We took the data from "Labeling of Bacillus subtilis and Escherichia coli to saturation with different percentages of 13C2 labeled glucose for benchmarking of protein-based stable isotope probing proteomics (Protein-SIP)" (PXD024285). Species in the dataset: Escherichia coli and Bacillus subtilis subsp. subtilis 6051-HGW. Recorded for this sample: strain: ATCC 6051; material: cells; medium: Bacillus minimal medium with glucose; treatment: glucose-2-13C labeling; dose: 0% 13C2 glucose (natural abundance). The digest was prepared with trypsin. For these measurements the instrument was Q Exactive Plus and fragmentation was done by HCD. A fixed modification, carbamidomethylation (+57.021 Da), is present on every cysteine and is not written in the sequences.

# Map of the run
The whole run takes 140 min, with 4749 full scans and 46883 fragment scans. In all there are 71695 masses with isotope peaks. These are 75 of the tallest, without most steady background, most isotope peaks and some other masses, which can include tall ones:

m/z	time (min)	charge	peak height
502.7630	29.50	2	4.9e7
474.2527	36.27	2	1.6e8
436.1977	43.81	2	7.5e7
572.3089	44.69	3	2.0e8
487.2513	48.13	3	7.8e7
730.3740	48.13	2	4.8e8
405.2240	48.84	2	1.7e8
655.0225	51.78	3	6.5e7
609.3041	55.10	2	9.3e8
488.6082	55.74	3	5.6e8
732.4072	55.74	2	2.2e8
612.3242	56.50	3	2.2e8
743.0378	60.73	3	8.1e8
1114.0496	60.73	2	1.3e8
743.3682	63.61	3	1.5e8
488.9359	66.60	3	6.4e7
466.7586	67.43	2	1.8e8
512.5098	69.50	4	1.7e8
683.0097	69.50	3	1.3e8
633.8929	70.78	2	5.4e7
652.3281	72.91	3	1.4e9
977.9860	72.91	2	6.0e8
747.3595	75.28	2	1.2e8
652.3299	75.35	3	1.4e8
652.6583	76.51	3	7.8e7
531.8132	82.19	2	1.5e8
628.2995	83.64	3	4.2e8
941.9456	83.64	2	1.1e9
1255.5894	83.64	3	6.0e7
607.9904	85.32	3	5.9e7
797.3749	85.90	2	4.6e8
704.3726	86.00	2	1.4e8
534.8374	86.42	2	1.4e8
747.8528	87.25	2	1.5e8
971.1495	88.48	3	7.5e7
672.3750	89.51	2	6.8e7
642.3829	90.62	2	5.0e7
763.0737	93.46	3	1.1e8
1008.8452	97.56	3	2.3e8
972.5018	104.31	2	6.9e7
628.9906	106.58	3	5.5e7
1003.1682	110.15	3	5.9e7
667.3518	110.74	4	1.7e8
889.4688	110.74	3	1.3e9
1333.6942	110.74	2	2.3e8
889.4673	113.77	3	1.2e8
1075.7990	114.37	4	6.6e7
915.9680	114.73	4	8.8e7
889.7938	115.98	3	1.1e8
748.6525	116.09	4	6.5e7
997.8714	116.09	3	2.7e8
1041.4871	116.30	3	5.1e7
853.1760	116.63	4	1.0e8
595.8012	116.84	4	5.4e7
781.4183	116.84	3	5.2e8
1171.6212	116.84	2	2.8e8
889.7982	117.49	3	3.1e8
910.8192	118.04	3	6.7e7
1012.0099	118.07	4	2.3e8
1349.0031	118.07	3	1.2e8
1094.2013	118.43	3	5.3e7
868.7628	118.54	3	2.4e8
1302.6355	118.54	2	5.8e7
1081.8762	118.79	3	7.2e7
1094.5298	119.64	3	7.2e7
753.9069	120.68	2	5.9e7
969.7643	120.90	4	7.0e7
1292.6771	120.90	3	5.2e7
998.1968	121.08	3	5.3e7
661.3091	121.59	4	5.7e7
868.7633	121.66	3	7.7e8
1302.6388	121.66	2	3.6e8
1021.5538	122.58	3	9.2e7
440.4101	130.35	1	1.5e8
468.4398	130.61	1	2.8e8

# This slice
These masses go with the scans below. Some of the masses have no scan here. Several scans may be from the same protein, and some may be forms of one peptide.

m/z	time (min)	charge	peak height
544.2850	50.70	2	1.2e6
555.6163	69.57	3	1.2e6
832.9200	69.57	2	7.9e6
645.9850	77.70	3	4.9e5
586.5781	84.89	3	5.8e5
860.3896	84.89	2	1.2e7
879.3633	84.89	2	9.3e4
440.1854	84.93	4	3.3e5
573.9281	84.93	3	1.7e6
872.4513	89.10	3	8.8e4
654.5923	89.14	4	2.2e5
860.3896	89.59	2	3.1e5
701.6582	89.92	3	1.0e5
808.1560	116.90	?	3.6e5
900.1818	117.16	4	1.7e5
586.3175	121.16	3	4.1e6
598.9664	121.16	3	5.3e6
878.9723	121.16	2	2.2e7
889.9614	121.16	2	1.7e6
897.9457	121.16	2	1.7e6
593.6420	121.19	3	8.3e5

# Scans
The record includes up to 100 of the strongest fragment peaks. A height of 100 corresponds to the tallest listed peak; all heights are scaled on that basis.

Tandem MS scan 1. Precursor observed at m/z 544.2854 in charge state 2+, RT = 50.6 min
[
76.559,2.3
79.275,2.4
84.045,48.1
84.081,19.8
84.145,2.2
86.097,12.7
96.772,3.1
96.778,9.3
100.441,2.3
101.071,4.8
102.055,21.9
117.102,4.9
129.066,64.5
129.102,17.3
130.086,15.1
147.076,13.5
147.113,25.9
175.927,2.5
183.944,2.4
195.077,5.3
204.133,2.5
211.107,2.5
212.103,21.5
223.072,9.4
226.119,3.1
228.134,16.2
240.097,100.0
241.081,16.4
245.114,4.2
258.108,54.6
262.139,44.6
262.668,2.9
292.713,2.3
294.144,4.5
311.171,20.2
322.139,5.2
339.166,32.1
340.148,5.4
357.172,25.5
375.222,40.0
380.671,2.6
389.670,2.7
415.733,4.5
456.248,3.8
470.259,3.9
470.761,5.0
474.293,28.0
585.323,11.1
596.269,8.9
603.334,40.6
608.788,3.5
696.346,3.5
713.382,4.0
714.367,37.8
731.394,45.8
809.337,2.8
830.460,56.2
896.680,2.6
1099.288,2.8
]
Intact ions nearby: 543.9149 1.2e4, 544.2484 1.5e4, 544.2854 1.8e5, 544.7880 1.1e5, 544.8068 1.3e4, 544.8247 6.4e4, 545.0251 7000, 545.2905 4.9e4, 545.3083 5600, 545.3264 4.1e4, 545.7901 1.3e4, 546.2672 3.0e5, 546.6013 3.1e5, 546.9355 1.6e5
Assignment: EQVQEVLDK (prob. 0.99)
Protein: Putative nitrogen fixation protein YutI (yutI, O32119)
Annotation: 240.097 b2-H2O | 830.460 y7 | 258.108 b2 | 84.045 imm E-H2O | 731.394 y6 | 262.139 y2 | 603.334 y5 | 375.222 y3 | 714.367 y6-NH3 | 339.166 b3-H2O | 474.293 y4 | 147.113 y1 | 357.172 b3 | 102.055 a1 | 84.081 imm K-NH3 | 129.102 y1-H2O | 241.081 b2-NH3 | 228.134 int(QV) | 130.086 y1-NH3 | 86.097 imm L/I | 585.323 y5-H2O | 596.269 b5-H2O | 340.148 b3-NH3 | 470.761 y8-H2O(2+) | 101.071 imm Q | 415.733 y7(2+) | 245.114 y2-NH3 | 713.382 y6-H2O | 470.259 int(QEVL) | 456.248 int(VQEV)

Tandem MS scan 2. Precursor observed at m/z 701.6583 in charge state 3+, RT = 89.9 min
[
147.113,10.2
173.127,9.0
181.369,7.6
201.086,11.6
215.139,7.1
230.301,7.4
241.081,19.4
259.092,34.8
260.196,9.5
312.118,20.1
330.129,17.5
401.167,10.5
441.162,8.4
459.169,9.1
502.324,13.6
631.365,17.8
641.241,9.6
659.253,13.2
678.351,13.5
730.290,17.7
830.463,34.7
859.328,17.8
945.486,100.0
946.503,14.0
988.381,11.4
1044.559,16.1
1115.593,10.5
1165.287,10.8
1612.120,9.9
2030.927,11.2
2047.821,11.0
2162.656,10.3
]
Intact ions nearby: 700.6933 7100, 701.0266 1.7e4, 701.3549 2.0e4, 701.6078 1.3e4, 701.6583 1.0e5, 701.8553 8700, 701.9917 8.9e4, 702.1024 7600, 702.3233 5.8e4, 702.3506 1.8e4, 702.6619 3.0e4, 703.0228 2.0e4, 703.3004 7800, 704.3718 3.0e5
Assignment: EAEEEAAEEAVDAQEELLK (prob. 0.99)
Protein: Large-conductance mechanosensitive channel (mscL, P94585)
Annotation: 945.486 y8 | 259.092 int(EE) | 830.463 y7 | 312.118 b3-H2O | 241.081 int(EE-H2O) | 631.365 y5 | 859.328 b8 | 730.290 b7 | 330.129 b3 | 1044.559 y9 | 502.324 y4 | 659.253 b6 | 201.086 b2 | 988.381 b9 | 1115.593 y10 | 401.167 int(EEAA) | 147.113 y1 | 641.241 b6-H2O | 260.196 y2 | 459.169 b4 | 441.162 b4-H2O

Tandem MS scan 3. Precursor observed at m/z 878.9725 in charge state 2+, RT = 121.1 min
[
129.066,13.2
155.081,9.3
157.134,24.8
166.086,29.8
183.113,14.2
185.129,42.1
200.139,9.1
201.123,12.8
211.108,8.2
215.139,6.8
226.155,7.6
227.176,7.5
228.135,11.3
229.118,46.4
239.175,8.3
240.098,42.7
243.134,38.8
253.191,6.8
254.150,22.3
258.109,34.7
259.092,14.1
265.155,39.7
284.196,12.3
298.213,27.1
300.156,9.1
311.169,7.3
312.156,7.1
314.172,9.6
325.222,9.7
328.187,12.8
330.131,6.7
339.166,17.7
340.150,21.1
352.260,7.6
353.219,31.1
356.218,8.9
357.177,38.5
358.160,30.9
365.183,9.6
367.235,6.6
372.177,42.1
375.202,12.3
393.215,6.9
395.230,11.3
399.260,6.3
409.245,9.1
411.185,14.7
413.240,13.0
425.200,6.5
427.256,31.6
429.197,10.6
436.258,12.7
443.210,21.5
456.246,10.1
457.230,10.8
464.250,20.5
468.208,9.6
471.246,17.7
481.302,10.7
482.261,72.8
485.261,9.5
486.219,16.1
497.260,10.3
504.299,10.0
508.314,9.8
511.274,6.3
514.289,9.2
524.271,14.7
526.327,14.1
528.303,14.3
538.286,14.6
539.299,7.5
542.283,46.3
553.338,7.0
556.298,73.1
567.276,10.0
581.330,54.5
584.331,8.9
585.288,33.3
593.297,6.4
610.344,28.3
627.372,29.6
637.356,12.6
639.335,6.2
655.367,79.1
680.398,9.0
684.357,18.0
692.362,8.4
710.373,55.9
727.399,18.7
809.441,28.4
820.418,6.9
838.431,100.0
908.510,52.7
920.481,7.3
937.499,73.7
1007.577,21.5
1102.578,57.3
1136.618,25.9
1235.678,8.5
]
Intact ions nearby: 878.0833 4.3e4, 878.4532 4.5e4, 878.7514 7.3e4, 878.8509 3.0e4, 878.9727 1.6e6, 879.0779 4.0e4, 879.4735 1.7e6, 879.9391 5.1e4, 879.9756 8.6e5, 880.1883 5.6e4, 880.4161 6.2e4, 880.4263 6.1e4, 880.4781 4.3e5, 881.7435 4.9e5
Assignment: ALLEEVPGVVEVEQVF (prob. 0.99)
Protein: Putative nitrogen fixation protein YutI (yutI, O32119)
Annotation: 655.367 b6 | 556.298 b5 | 482.261 int(PGVVE) | 1102.578 y10 | 581.330 int(PGVVEV) | 908.510 b9 | 185.129 b2 | 372.177 int(LEE) | 265.155 y2 | 357.177 int(VEQ) | 427.256 b4 | 353.219 int(VPGV) | 358.160 int(EEV) | 166.086 y1 | 627.372 a6 | 809.441 b8 | 298.213 b3 | 1136.618 b11 | 157.134 a2 | 254.150 int(VPG) | 1007.577 b10 | 340.150 int(EEV-H2O) | 339.166 int(VEQ-H2O) | 471.246 int(LEEV) | 486.219 int(EVEQ) | 538.286 b5-H2O | 528.303 a5 | 328.187 int(VVE) | 637.356 b6-H2O | 375.202 y3-H2O | 457.230 int(VEVE) | 456.246 int(VEQV) | 485.261 int(LLEE) | 409.245 b4-H2O | 356.218 int(LLE) | 1235.678 b12 | 393.215 y3 | 399.260 a4

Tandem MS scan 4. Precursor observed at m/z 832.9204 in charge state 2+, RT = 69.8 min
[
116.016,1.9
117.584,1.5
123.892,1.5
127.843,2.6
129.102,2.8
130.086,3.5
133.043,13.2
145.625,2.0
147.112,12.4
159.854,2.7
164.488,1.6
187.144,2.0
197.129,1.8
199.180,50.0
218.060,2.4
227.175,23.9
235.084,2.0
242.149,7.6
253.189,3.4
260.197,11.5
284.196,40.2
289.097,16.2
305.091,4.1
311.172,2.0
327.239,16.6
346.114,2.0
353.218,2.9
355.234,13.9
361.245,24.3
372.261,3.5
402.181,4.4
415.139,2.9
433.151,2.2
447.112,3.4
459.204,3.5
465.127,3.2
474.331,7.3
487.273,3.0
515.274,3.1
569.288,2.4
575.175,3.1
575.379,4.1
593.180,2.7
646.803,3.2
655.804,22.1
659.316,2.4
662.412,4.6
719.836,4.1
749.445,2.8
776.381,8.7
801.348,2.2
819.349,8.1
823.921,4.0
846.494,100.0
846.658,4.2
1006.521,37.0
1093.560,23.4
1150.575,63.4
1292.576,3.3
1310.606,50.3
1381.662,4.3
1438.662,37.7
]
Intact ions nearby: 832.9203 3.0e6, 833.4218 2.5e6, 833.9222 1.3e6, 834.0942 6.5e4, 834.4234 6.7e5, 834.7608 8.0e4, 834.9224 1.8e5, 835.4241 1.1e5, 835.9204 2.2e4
Assignment: LLGACGSCPSSTITLK (prob. 0.99)
Protein: Putative nitrogen fixation protein YutI (yutI, O32119)
Annotation: 846.494 y8 | 1150.575 y11 | 1310.606 y12 | 199.180 a2 | 284.196 b3 | 1438.662 y14 | 1006.521 y9 | 361.245 y3 | 227.175 b2 | 1093.560 y10 | 655.804 y12(2+) | 327.239 a4 | 289.097 int(GAC) | 355.234 b4 | 133.043 imm C(cam) | 147.112 y1 | 260.197 y2 | 776.381 y15(2+) | 819.349 b8 | 242.149 int(LGA) | 474.331 y4 | 662.412 y6 | 402.181 int(LGAC) | 1381.662 y13 | 575.379 y5 | 719.836 y14(2+) | 305.091 int(CGS) | 823.921 parent-H2O(2+) | 130.086 y1-NH3 | 1292.576 y12-H2O | 646.803 y12-H2O(2+) | 515.274 b5 | 487.273 a5 | 129.102 y1-H2O | 749.445 y7 | 218.060 int(CG) | 659.316 b7 | 801.348 b8-H2O

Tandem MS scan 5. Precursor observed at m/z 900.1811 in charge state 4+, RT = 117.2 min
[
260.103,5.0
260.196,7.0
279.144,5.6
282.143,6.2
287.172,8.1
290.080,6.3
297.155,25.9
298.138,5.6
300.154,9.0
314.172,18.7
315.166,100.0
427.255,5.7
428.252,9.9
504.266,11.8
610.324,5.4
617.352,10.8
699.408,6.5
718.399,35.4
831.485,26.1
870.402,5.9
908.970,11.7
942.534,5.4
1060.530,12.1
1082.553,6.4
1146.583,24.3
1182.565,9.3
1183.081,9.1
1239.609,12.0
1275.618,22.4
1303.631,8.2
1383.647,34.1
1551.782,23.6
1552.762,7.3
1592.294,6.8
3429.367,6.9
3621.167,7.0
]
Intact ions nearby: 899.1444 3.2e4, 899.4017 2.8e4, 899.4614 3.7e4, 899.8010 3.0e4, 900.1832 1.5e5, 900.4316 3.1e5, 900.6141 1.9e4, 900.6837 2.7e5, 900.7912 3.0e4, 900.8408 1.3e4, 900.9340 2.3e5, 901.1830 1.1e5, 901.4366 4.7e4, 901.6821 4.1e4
Assignment: not identified

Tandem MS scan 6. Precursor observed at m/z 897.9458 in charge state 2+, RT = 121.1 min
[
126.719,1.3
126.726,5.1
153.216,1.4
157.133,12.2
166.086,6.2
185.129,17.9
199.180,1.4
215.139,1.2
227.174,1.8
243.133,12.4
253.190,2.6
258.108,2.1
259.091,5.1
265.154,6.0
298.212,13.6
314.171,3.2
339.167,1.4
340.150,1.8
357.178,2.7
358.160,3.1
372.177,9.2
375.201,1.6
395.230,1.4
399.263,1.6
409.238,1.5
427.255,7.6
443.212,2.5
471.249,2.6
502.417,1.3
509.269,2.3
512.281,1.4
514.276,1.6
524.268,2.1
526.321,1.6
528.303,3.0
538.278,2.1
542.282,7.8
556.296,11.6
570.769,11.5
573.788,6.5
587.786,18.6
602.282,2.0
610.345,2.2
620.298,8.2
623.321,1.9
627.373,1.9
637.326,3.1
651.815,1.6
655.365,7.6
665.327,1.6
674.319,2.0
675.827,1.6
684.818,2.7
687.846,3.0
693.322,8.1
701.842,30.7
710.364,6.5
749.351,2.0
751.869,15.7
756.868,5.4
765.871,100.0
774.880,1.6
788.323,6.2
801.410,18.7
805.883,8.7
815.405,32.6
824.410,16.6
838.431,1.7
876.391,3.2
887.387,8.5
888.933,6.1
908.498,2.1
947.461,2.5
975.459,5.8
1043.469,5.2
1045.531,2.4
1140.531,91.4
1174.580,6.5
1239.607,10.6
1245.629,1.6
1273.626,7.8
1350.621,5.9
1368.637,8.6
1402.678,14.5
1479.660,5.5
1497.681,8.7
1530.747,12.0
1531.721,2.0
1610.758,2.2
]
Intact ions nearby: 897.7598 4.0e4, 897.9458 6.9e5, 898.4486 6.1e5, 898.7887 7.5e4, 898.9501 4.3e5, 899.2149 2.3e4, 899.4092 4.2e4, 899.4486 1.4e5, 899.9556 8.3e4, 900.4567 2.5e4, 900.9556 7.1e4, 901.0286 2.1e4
Compared with scan 3, this peptide measures about 37.95 Da heavier. Recurring here: that scan's b2, b3, b4, b5, b6, b9, y1 and y2. Shifted by that mass: that scan's b11 to 1174.580, b12 to 1273.626, y10 to 1140.531.
Assignment: ALLEEVPGVVEVEQVF with a calcium ion in place of two protons (+37.947 Da); the site is not settled (prob. 0.90)
Protein: Putative nitrogen fixation protein YutI (yutI, O32119)
Annotation: 1140.531 y10 | 185.129 b2 | 1402.678 b13 | 298.212 b3 | 243.133 int(LE) | 157.133 a2 | 1530.747 b14 | 556.296 b5 | 1239.607 y11 | 372.177 int(LEE) | 1497.681 y13 | 1368.637 y12 | 887.387 y7 | 1273.626 b12 | 427.255 b4 | 655.365 b6 | 1174.580 b11 | 788.323 y6 | 166.086 y1 | 888.933 parent-H2O(2+) | 265.154 y2 | 1350.621 y12-H2O | 1479.660 y13-H2O | 1043.469 y9 | 259.091 int(EE) | 358.160 int(EEV) | 528.303 a5 | 357.178 int(VEQ) | 1610.758 y14 | 908.498 b9 | 538.278 b5-H2O | 258.108 int(EQ) | 627.373 a6 | 227.174 int(LL) | 340.150 int(EEV-H2O) | 399.263 a4 | 375.201 y3-H2O | 409.238 b4-H2O | 199.180 int(LL-CO) | 339.167 int(VEQ-H2O) | 215.139 int(LE-CO)

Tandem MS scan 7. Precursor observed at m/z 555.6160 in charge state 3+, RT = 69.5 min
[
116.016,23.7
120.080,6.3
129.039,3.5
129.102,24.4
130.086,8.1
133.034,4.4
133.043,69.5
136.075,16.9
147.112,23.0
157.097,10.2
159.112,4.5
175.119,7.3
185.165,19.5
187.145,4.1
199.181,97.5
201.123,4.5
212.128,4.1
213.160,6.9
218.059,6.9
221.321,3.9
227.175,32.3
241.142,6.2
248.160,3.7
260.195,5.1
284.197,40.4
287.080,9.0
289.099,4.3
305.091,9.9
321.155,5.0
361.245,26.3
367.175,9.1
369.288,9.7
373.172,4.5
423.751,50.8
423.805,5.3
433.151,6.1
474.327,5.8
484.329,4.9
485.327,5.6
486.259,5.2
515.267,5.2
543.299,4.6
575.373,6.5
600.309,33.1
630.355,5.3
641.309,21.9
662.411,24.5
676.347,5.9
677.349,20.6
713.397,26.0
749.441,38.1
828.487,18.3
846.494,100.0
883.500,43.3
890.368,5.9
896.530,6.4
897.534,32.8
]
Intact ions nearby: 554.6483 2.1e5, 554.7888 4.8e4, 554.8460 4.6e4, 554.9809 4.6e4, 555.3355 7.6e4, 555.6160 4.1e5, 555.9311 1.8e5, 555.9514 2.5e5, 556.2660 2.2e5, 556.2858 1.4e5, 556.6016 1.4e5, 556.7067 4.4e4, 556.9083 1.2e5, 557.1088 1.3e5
The same neutral mass as scan 4, in a different charge state and at about the same time. The peaks in common include that scan's y1, y2, y3, y4, y5, y6, y7 and y8.
Assignment: LLGACGSCPSSTITLK (prob. 0.99)
Protein: Putative nitrogen fixation protein YutI (yutI, O32119)
Annotation: 846.494 y8 | 199.181 a2 | 133.043 imm C(cam) | 423.751 y8(2+) | 284.197 b3 | 749.441 y7 | 227.175 b2 | 361.245 y3 | 662.411 y6 | 129.102 y1-H2O | 147.112 y1 | 641.309 b7-H2O | 828.487 y8-H2O | 305.091 int(CGS) | 287.080 int(CGS-H2O) | 130.086 y1-NH3 | 218.059 int(CG) | 575.373 y5 | 474.327 y4 | 515.267 b5 | 486.259 int(PSSTI) | 260.195 y2 | 373.172 int(PSST)

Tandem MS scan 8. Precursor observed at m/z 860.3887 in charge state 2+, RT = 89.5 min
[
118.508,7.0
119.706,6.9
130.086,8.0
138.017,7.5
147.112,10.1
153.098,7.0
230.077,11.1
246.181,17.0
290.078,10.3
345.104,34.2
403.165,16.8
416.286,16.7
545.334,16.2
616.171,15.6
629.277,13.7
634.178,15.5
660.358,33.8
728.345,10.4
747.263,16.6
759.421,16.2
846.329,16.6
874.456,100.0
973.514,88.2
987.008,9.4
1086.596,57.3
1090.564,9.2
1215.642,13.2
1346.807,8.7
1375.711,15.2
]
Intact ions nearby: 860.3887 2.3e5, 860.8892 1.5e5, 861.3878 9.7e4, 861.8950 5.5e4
Assignment: DGGDCELVDVDEGIVK (prob. 0.99)
Protein: Putative nitrogen fixation protein YutI (yutI, O32119)
Annotation: 874.456 y8 | 973.514 y9 | 1086.596 y10 | 345.104 b4 | 660.358 y6 | 246.181 y2 | 403.165 int(CEL) | 416.286 y4 | 846.329 b8 | 747.263 b7 | 545.334 y5 | 759.421 y7 | 616.171 b6-H2O | 634.178 b6 | 1215.642 y11 | 230.077 b3 | 290.078 int(CE) | 147.112 y1 | 130.086 y1-NH3

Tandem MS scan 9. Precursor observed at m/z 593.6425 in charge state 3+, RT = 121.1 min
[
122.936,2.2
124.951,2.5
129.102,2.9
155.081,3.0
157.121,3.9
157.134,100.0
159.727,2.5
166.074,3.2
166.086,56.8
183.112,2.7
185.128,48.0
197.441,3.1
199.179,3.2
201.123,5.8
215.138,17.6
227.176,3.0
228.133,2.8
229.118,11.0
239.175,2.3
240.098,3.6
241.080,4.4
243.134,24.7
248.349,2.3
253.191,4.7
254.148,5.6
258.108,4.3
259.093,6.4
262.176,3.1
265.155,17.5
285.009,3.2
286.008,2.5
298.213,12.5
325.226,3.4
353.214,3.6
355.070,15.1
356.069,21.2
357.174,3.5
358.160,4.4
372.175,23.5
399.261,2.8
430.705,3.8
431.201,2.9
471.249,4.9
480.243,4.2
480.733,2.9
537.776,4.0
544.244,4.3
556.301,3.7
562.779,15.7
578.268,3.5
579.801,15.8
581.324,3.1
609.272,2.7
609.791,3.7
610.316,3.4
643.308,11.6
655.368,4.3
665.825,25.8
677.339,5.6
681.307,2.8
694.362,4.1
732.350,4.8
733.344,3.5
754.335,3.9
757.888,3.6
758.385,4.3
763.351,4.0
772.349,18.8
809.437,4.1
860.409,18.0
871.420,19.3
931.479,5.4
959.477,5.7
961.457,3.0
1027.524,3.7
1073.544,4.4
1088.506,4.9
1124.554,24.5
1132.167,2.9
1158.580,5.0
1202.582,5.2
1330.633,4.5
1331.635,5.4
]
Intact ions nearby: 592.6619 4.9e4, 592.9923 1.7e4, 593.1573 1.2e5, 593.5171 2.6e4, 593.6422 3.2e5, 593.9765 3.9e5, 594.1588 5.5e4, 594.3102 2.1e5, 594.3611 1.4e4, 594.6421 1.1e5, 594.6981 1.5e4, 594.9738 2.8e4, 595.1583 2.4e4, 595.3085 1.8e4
Relative to scan 3, this peptide measures about 21.98 Da heavier. Recurring here: that scan's b2, b3, b5, b6, b8, y1 and y2. Shifted by that mass: that scan's y10 to 1124.554.
Assignment: ALLEEVPGVVEVEQVF + a sodium ion in place of a proton (+21.982 Da) (site open) (prob. 0.90)
Protein: Putative nitrogen fixation protein YutI (yutI, O32119)
Annotation: 157.134 a2 | 166.086 y1 | 185.128 b2 | 243.134 int(LE) | 1124.554 y10 | 372.175 int(LEE) | 871.420 y7 | 772.349 y6 | 215.138 int(LE-CO) | 265.155 y2 | 298.213 b3 | 643.308 y5 | 229.118 int(EV) | 259.093 int(EE) | 201.123 int(EV-CO) | 254.148 int(VPG) | 471.249 int(LEEV) | 358.160 int(EEV) | 241.080 int(EE-H2O) | 655.368 b6 | 544.244 y4 | 809.437 b8 | 754.335 y6-H2O | 556.301 b5 | 199.179 int(LL-CO) | 155.081 int(PG) | 227.176 int(LL) | 228.133 int(QV)

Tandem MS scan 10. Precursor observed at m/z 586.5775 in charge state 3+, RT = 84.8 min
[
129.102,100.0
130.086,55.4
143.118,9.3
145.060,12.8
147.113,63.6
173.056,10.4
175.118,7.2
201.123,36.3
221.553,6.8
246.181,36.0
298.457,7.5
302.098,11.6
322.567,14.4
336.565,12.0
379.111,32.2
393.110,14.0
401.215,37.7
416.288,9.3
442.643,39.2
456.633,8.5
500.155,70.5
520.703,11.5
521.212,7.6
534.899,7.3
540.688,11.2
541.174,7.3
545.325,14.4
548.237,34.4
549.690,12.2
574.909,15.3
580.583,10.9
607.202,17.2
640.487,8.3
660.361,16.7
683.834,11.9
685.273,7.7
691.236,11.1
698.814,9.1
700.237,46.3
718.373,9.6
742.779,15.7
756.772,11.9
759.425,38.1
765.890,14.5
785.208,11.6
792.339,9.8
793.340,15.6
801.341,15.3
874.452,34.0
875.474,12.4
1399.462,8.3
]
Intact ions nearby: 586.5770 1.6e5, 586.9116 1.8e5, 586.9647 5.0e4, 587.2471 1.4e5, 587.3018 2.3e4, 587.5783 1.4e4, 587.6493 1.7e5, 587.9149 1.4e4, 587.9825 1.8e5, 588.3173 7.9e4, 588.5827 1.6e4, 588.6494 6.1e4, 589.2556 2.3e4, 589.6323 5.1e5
Relative to scan 8, the neutral mass is about 37.95 Da heavier. The peaks in common include scan 8's y1, y2, y4, y5, y6, y7 and y8. Moved by the same mass: that scan's b7 to 785.208.
Assignment: DGGDCELVDVDEGIVK plus a calcium ion in place of two protons (+37.947 Da), site not determined (prob. 0.90)
Protein: Putative nitrogen fixation protein YutI (yutI, O32119)
Annotation: 129.102 y1-H2O | 147.113 y1 | 130.086 y1-NH3 | 759.425 y7 | 246.181 y2 | 548.237 y15(3+) | 874.452 y8 | 660.361 y6 | 793.340 y14(2+) | 545.325 y5 | 145.060 a2 | 302.098 int(DEG) | 785.208 b7 | 173.056 b2 | 416.288 y4 | 1399.462 b13

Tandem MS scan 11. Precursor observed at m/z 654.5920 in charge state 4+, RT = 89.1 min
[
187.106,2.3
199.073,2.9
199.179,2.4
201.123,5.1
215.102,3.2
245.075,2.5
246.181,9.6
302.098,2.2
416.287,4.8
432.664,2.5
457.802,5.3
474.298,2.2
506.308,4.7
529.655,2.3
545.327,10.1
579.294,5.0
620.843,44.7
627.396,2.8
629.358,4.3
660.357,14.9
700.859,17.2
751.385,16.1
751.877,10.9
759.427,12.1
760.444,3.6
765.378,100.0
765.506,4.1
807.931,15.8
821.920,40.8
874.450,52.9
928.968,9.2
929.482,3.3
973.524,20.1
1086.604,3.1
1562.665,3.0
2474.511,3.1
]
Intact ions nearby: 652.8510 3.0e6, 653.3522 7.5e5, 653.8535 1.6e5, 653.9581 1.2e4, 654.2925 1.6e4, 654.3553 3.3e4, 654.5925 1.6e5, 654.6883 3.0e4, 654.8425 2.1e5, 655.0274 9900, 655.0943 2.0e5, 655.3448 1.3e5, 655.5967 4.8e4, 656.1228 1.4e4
Compared with scan 8, this peptide measures about 895.58 Da heavier. The peaks in common include scan 8's y2, y4, y5, y6, y7, y8, y9 and y10.
Assignment: LRPFLLRDGGDCELVDVDEGIVK (prob. 0.99)
Protein: Putative nitrogen fixation protein YutI (yutI, O32119)
Annotation: 765.378 b13(2+) | 874.450 y8 | 620.843 b11(2+) | 821.920 b14(2+) | 973.524 y9 | 700.859 b12(2+) | 660.357 y6 | 759.427 y7 | 545.327 y5 | 246.181 y2 | 928.968 b16(2+) | 416.287 y4 | 506.308 b8(2+) | 215.102 int(VD) | 1086.604 y10 | 627.396 b5 | 245.075 int(DE) | 187.106 int(VD-CO) | 302.098 int(DEG)

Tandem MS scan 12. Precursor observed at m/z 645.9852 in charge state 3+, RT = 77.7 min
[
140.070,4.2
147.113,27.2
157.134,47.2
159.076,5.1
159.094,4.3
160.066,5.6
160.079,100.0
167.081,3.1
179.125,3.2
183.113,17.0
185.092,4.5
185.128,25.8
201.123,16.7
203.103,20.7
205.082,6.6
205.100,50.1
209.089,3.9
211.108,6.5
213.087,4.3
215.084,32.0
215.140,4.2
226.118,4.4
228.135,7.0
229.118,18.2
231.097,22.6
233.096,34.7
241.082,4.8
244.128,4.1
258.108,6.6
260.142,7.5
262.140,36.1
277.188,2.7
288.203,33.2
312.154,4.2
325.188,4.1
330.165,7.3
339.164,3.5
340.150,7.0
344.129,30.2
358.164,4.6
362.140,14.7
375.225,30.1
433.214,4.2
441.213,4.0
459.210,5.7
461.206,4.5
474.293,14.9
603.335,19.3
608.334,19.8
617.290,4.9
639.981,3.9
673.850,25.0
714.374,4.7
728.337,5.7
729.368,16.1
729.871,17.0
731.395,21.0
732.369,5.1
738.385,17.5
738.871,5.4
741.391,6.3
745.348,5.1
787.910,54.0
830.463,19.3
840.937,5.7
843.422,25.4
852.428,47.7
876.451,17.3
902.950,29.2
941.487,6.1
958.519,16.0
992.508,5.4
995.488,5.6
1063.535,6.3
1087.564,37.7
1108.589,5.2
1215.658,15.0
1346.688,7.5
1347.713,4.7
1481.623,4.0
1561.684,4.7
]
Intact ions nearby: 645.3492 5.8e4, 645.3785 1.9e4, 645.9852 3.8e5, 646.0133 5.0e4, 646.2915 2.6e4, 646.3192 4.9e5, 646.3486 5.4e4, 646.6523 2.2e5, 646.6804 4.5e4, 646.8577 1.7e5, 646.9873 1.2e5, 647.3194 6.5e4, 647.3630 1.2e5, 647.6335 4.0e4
Against scan 1, this peptide measures about 848.38 Da heavier. Shared peaks include scan 1's y1, y2, y3, y4, y5, y6 and y7.
Assignment: MTEVEMKEQVQEVLDK (prob. 0.99)
Protein: Putative nitrogen fixation protein YutI (yutI, O32119)
Annotation: 787.910 y13(2+) | 205.100 a2 | 852.428 y14(2+) | 1087.564 y9 | 262.140 y2 | 233.096 b2 | 215.084 b2-H2O | 344.129 b3-H2O | 375.225 y3 | 902.950 y15(2+) | 147.113 y1 | 843.422 y14-H2O(2+) | 673.850 y11(2+) | 231.097 int(TE) | 731.395 y6 | 203.103 int(TE-CO) | 608.334 y10(2+) | 603.335 y5 | 830.463 y7 | 229.118 int(EV) | 729.871 y12-H2O(2+) M+1 | 201.123 int(EV-CO) | 729.368 y12-H2O(2+) | 958.519 y8 | 1215.658 y10 | 474.293 y4 | 362.140 b3 | 260.142 int(MK) | 330.165 int(TEV) | 228.135 int(QV) | 340.150 int(EVE-H2O) | 258.108 int(EQ) | 211.108 int(EV-H2O) | 941.487 y8-NH3 | 459.210 int(TEVE) | 714.374 y6-NH3 | 358.164 int(EVE) | 461.206 b4 | 213.087 int(TE-H2O) | 312.154 int(TEV-H2O) | 433.214 a4 | 244.128 y2-H2O | 639.981 parent-H2O(3+)

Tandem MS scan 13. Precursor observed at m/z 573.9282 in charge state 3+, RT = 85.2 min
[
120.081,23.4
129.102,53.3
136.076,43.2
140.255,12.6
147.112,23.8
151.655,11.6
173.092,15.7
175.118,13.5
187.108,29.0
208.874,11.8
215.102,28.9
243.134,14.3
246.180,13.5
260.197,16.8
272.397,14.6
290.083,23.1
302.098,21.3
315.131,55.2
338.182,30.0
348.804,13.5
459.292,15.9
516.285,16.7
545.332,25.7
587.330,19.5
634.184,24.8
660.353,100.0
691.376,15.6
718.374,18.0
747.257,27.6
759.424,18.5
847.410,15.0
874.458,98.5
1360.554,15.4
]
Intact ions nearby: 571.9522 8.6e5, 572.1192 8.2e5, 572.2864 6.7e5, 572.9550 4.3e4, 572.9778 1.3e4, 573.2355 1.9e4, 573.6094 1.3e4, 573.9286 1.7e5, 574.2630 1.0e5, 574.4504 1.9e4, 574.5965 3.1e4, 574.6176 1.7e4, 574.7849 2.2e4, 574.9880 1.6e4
The same neutral mass as scan 8, in a different charge state, but 4 min earlier. Shared peaks include scan 8's b6, b7, y1, y2, y5, y6, y7 and y8.
Assignment: DGGDCELVDVDEGIVK (prob. 0.99)
Protein: Putative nitrogen fixation protein YutI (yutI, O32119)
Annotation: 660.353 y6 | 874.458 y8 | 129.102 y1-H2O | 747.257 b7 | 545.332 y5 | 634.184 b6 | 147.112 y1 | 302.098 int(DEG) | 759.424 y7 | 246.180 y2

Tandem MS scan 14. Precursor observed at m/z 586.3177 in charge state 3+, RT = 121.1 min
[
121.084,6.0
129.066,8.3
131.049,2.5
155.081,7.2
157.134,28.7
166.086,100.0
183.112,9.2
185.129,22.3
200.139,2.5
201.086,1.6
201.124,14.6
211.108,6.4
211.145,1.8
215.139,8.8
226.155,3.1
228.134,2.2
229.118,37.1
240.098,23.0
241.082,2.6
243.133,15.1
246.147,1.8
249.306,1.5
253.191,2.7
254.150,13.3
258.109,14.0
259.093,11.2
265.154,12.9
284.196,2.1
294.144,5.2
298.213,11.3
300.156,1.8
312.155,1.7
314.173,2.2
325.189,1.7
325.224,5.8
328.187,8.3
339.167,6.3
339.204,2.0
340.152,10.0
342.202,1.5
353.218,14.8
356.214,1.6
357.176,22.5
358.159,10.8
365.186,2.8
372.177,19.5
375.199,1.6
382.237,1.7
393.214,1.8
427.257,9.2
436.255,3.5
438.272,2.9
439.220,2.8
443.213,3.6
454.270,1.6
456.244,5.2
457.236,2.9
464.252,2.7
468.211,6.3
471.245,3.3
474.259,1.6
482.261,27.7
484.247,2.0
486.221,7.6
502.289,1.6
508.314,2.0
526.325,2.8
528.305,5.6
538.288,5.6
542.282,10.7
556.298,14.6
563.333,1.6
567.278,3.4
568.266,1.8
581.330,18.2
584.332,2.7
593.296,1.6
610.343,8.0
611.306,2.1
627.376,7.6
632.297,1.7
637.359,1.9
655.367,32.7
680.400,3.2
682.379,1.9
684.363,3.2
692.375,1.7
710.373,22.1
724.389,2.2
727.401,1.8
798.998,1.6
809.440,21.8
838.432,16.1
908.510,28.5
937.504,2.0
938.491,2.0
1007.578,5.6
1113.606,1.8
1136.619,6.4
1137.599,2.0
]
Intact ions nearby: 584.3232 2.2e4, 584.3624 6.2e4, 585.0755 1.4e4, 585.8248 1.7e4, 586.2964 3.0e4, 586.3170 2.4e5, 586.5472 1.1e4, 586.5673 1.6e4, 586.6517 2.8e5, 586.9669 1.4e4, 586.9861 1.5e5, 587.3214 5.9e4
The same neutral mass as scan 3, at another charge and at about the same time. Shared peaks include that scan's b6, b8, b9, b10, b11, y1, y2 and y3.
Assignment: ALLEEVPGVVEVEQVF (prob. 0.99)
Protein: Putative nitrogen fixation protein YutI (yutI, O32119)
Annotation: 166.086 y1 | 655.367 b6 | 157.134 a2 | 908.510 b9 | 482.261 int(PGVVE) | 357.176 int(VEQ) | 185.129 b2 | 809.440 b8 | 372.177 int(LEE) | 581.330 int(PGVVEV) | 353.218 int(VPGV) | 556.298 b5 | 254.150 int(VPG) | 265.154 y2 | 298.213 b3 | 358.159 int(EEV) | 340.152 int(EEV-H2O) | 427.257 b4 | 328.187 int(VVE) | 486.221 int(EVEQ) | 627.376 a6 | 1136.619 b11 | 339.167 int(VEQ-H2O) | 538.288 b5-H2O | 528.305 a5 | 1007.578 b10 | 456.244 int(VEQV) | 471.245 int(LEEV) | 637.359 b6-H2O | 393.214 y3

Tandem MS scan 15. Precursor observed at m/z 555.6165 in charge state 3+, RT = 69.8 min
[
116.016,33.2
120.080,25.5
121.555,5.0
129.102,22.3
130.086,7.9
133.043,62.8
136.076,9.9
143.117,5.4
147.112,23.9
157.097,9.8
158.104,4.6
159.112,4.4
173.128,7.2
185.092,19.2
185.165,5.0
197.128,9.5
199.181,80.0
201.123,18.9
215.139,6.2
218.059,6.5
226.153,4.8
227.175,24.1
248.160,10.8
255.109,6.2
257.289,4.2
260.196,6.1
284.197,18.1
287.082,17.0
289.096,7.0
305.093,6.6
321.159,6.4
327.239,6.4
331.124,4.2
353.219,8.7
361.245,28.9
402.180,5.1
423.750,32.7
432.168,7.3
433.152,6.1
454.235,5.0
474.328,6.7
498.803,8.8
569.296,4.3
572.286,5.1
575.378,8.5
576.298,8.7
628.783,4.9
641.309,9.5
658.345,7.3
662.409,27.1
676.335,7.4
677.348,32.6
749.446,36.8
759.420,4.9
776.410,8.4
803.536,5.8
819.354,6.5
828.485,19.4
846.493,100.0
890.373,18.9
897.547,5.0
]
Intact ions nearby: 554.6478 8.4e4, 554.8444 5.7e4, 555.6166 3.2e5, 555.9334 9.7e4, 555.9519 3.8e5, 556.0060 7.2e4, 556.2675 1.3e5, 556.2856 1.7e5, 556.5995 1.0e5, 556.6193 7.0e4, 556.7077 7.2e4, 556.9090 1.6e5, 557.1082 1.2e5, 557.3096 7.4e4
The same neutral mass as scan 4, at another charge and at about the same time. The peaks in common include scan 4's y1, y2, y3, y4, y5, y6, y7 and y8.
Assignment: LLGACGSCPSSTITLK (prob. 0.99)
Protein: Putative nitrogen fixation protein YutI (yutI, O32119)
Annotation: 846.493 y8 | 199.181 a2 | 133.043 imm C(cam) | 749.446 y7 | 423.750 y8(2+) | 361.245 y3 | 662.409 y6 | 227.175 b2 | 147.112 y1 | 129.102 y1-H2O | 828.485 y8-H2O | 185.092 int(PS) | 284.197 b3 | 287.082 int(CGS-H2O) | 157.097 int(PS-CO) | 197.128 int(TI-H2O) | 641.309 b7-H2O | 575.378 y5 | 130.086 y1-NH3 | 289.096 int(GAC) | 474.328 y4 | 305.093 int(CGS) | 218.059 int(CG) | 819.354 b8 | 215.139 int(TI) | 260.196 y2 | 402.180 int(LGAC) | 572.286 b6

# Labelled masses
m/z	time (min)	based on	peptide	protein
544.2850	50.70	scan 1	EQVQEVLDK	yutI
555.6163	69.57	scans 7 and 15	LLGACGSCPSSTITLK	yutI
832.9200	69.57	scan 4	LLGACGSCPSSTITLK	yutI
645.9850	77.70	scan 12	MTEVEMKEQVQEVLDK	yutI
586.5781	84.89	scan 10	DGGDCELVDVDEGIVK with a calcium ion in place of two protons (+37.947 Da); the site is not settled	yutI
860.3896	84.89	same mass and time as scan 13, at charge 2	DGGDCELVDVDEGIVK	yutI
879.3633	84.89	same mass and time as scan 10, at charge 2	DGGDCELVDVDEGIVK plus a calcium ion in place of two protons (+37.947 Da), site not determined	yutI
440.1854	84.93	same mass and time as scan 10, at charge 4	DGGDCELVDVDEGIVK with a calcium ion in place of two protons (+37.947 Da); the site is not settled	yutI
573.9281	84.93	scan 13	DGGDCELVDVDEGIVK	yutI
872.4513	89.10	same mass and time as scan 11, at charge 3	LRPFLLRDGGDCELVDVDEGIVK	yutI
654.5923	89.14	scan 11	LRPFLLRDGGDCELVDVDEGIVK	yutI
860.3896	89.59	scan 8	DGGDCELVDVDEGIVK	yutI
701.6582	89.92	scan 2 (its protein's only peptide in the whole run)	EAEEEAAEEAVDAQEELLK	mscL (rests on one peptide)
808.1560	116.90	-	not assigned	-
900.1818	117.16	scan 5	not assigned	-
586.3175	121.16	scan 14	ALLEEVPGVVEVEQVF	yutI
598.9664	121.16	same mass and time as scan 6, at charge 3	ALLEEVPGVVEVEQVF and a calcium ion in place of two protons (+37.947 Da), position not fixed by the fragments	yutI
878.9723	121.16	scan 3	ALLEEVPGVVEVEQVF	yutI
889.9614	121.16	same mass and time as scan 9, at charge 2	ALLEEVPGVVEVEQVF and a sodium ion in place of a proton (+21.982 Da), position not fixed by the fragments	yutI
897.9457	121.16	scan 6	ALLEEVPGVVEVEQVF with a calcium ion in place of two protons (+37.947 Da); the site is not settled	yutI
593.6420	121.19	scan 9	ALLEEVPGVVEVEQVF and a sodium ion in place of a proton (+21.982 Da), position not fixed by the fragments	yutI

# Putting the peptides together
- Scans 1, 3, 4, 6, 7, 8, 9, 10, 11, 12, 13, 14 and 15: 6 peptides of Putative nitrogen fixation protein YutI (yutI, O32119). These scans cover residues 34-72, 75-90 and 96-111 of its 111 residues.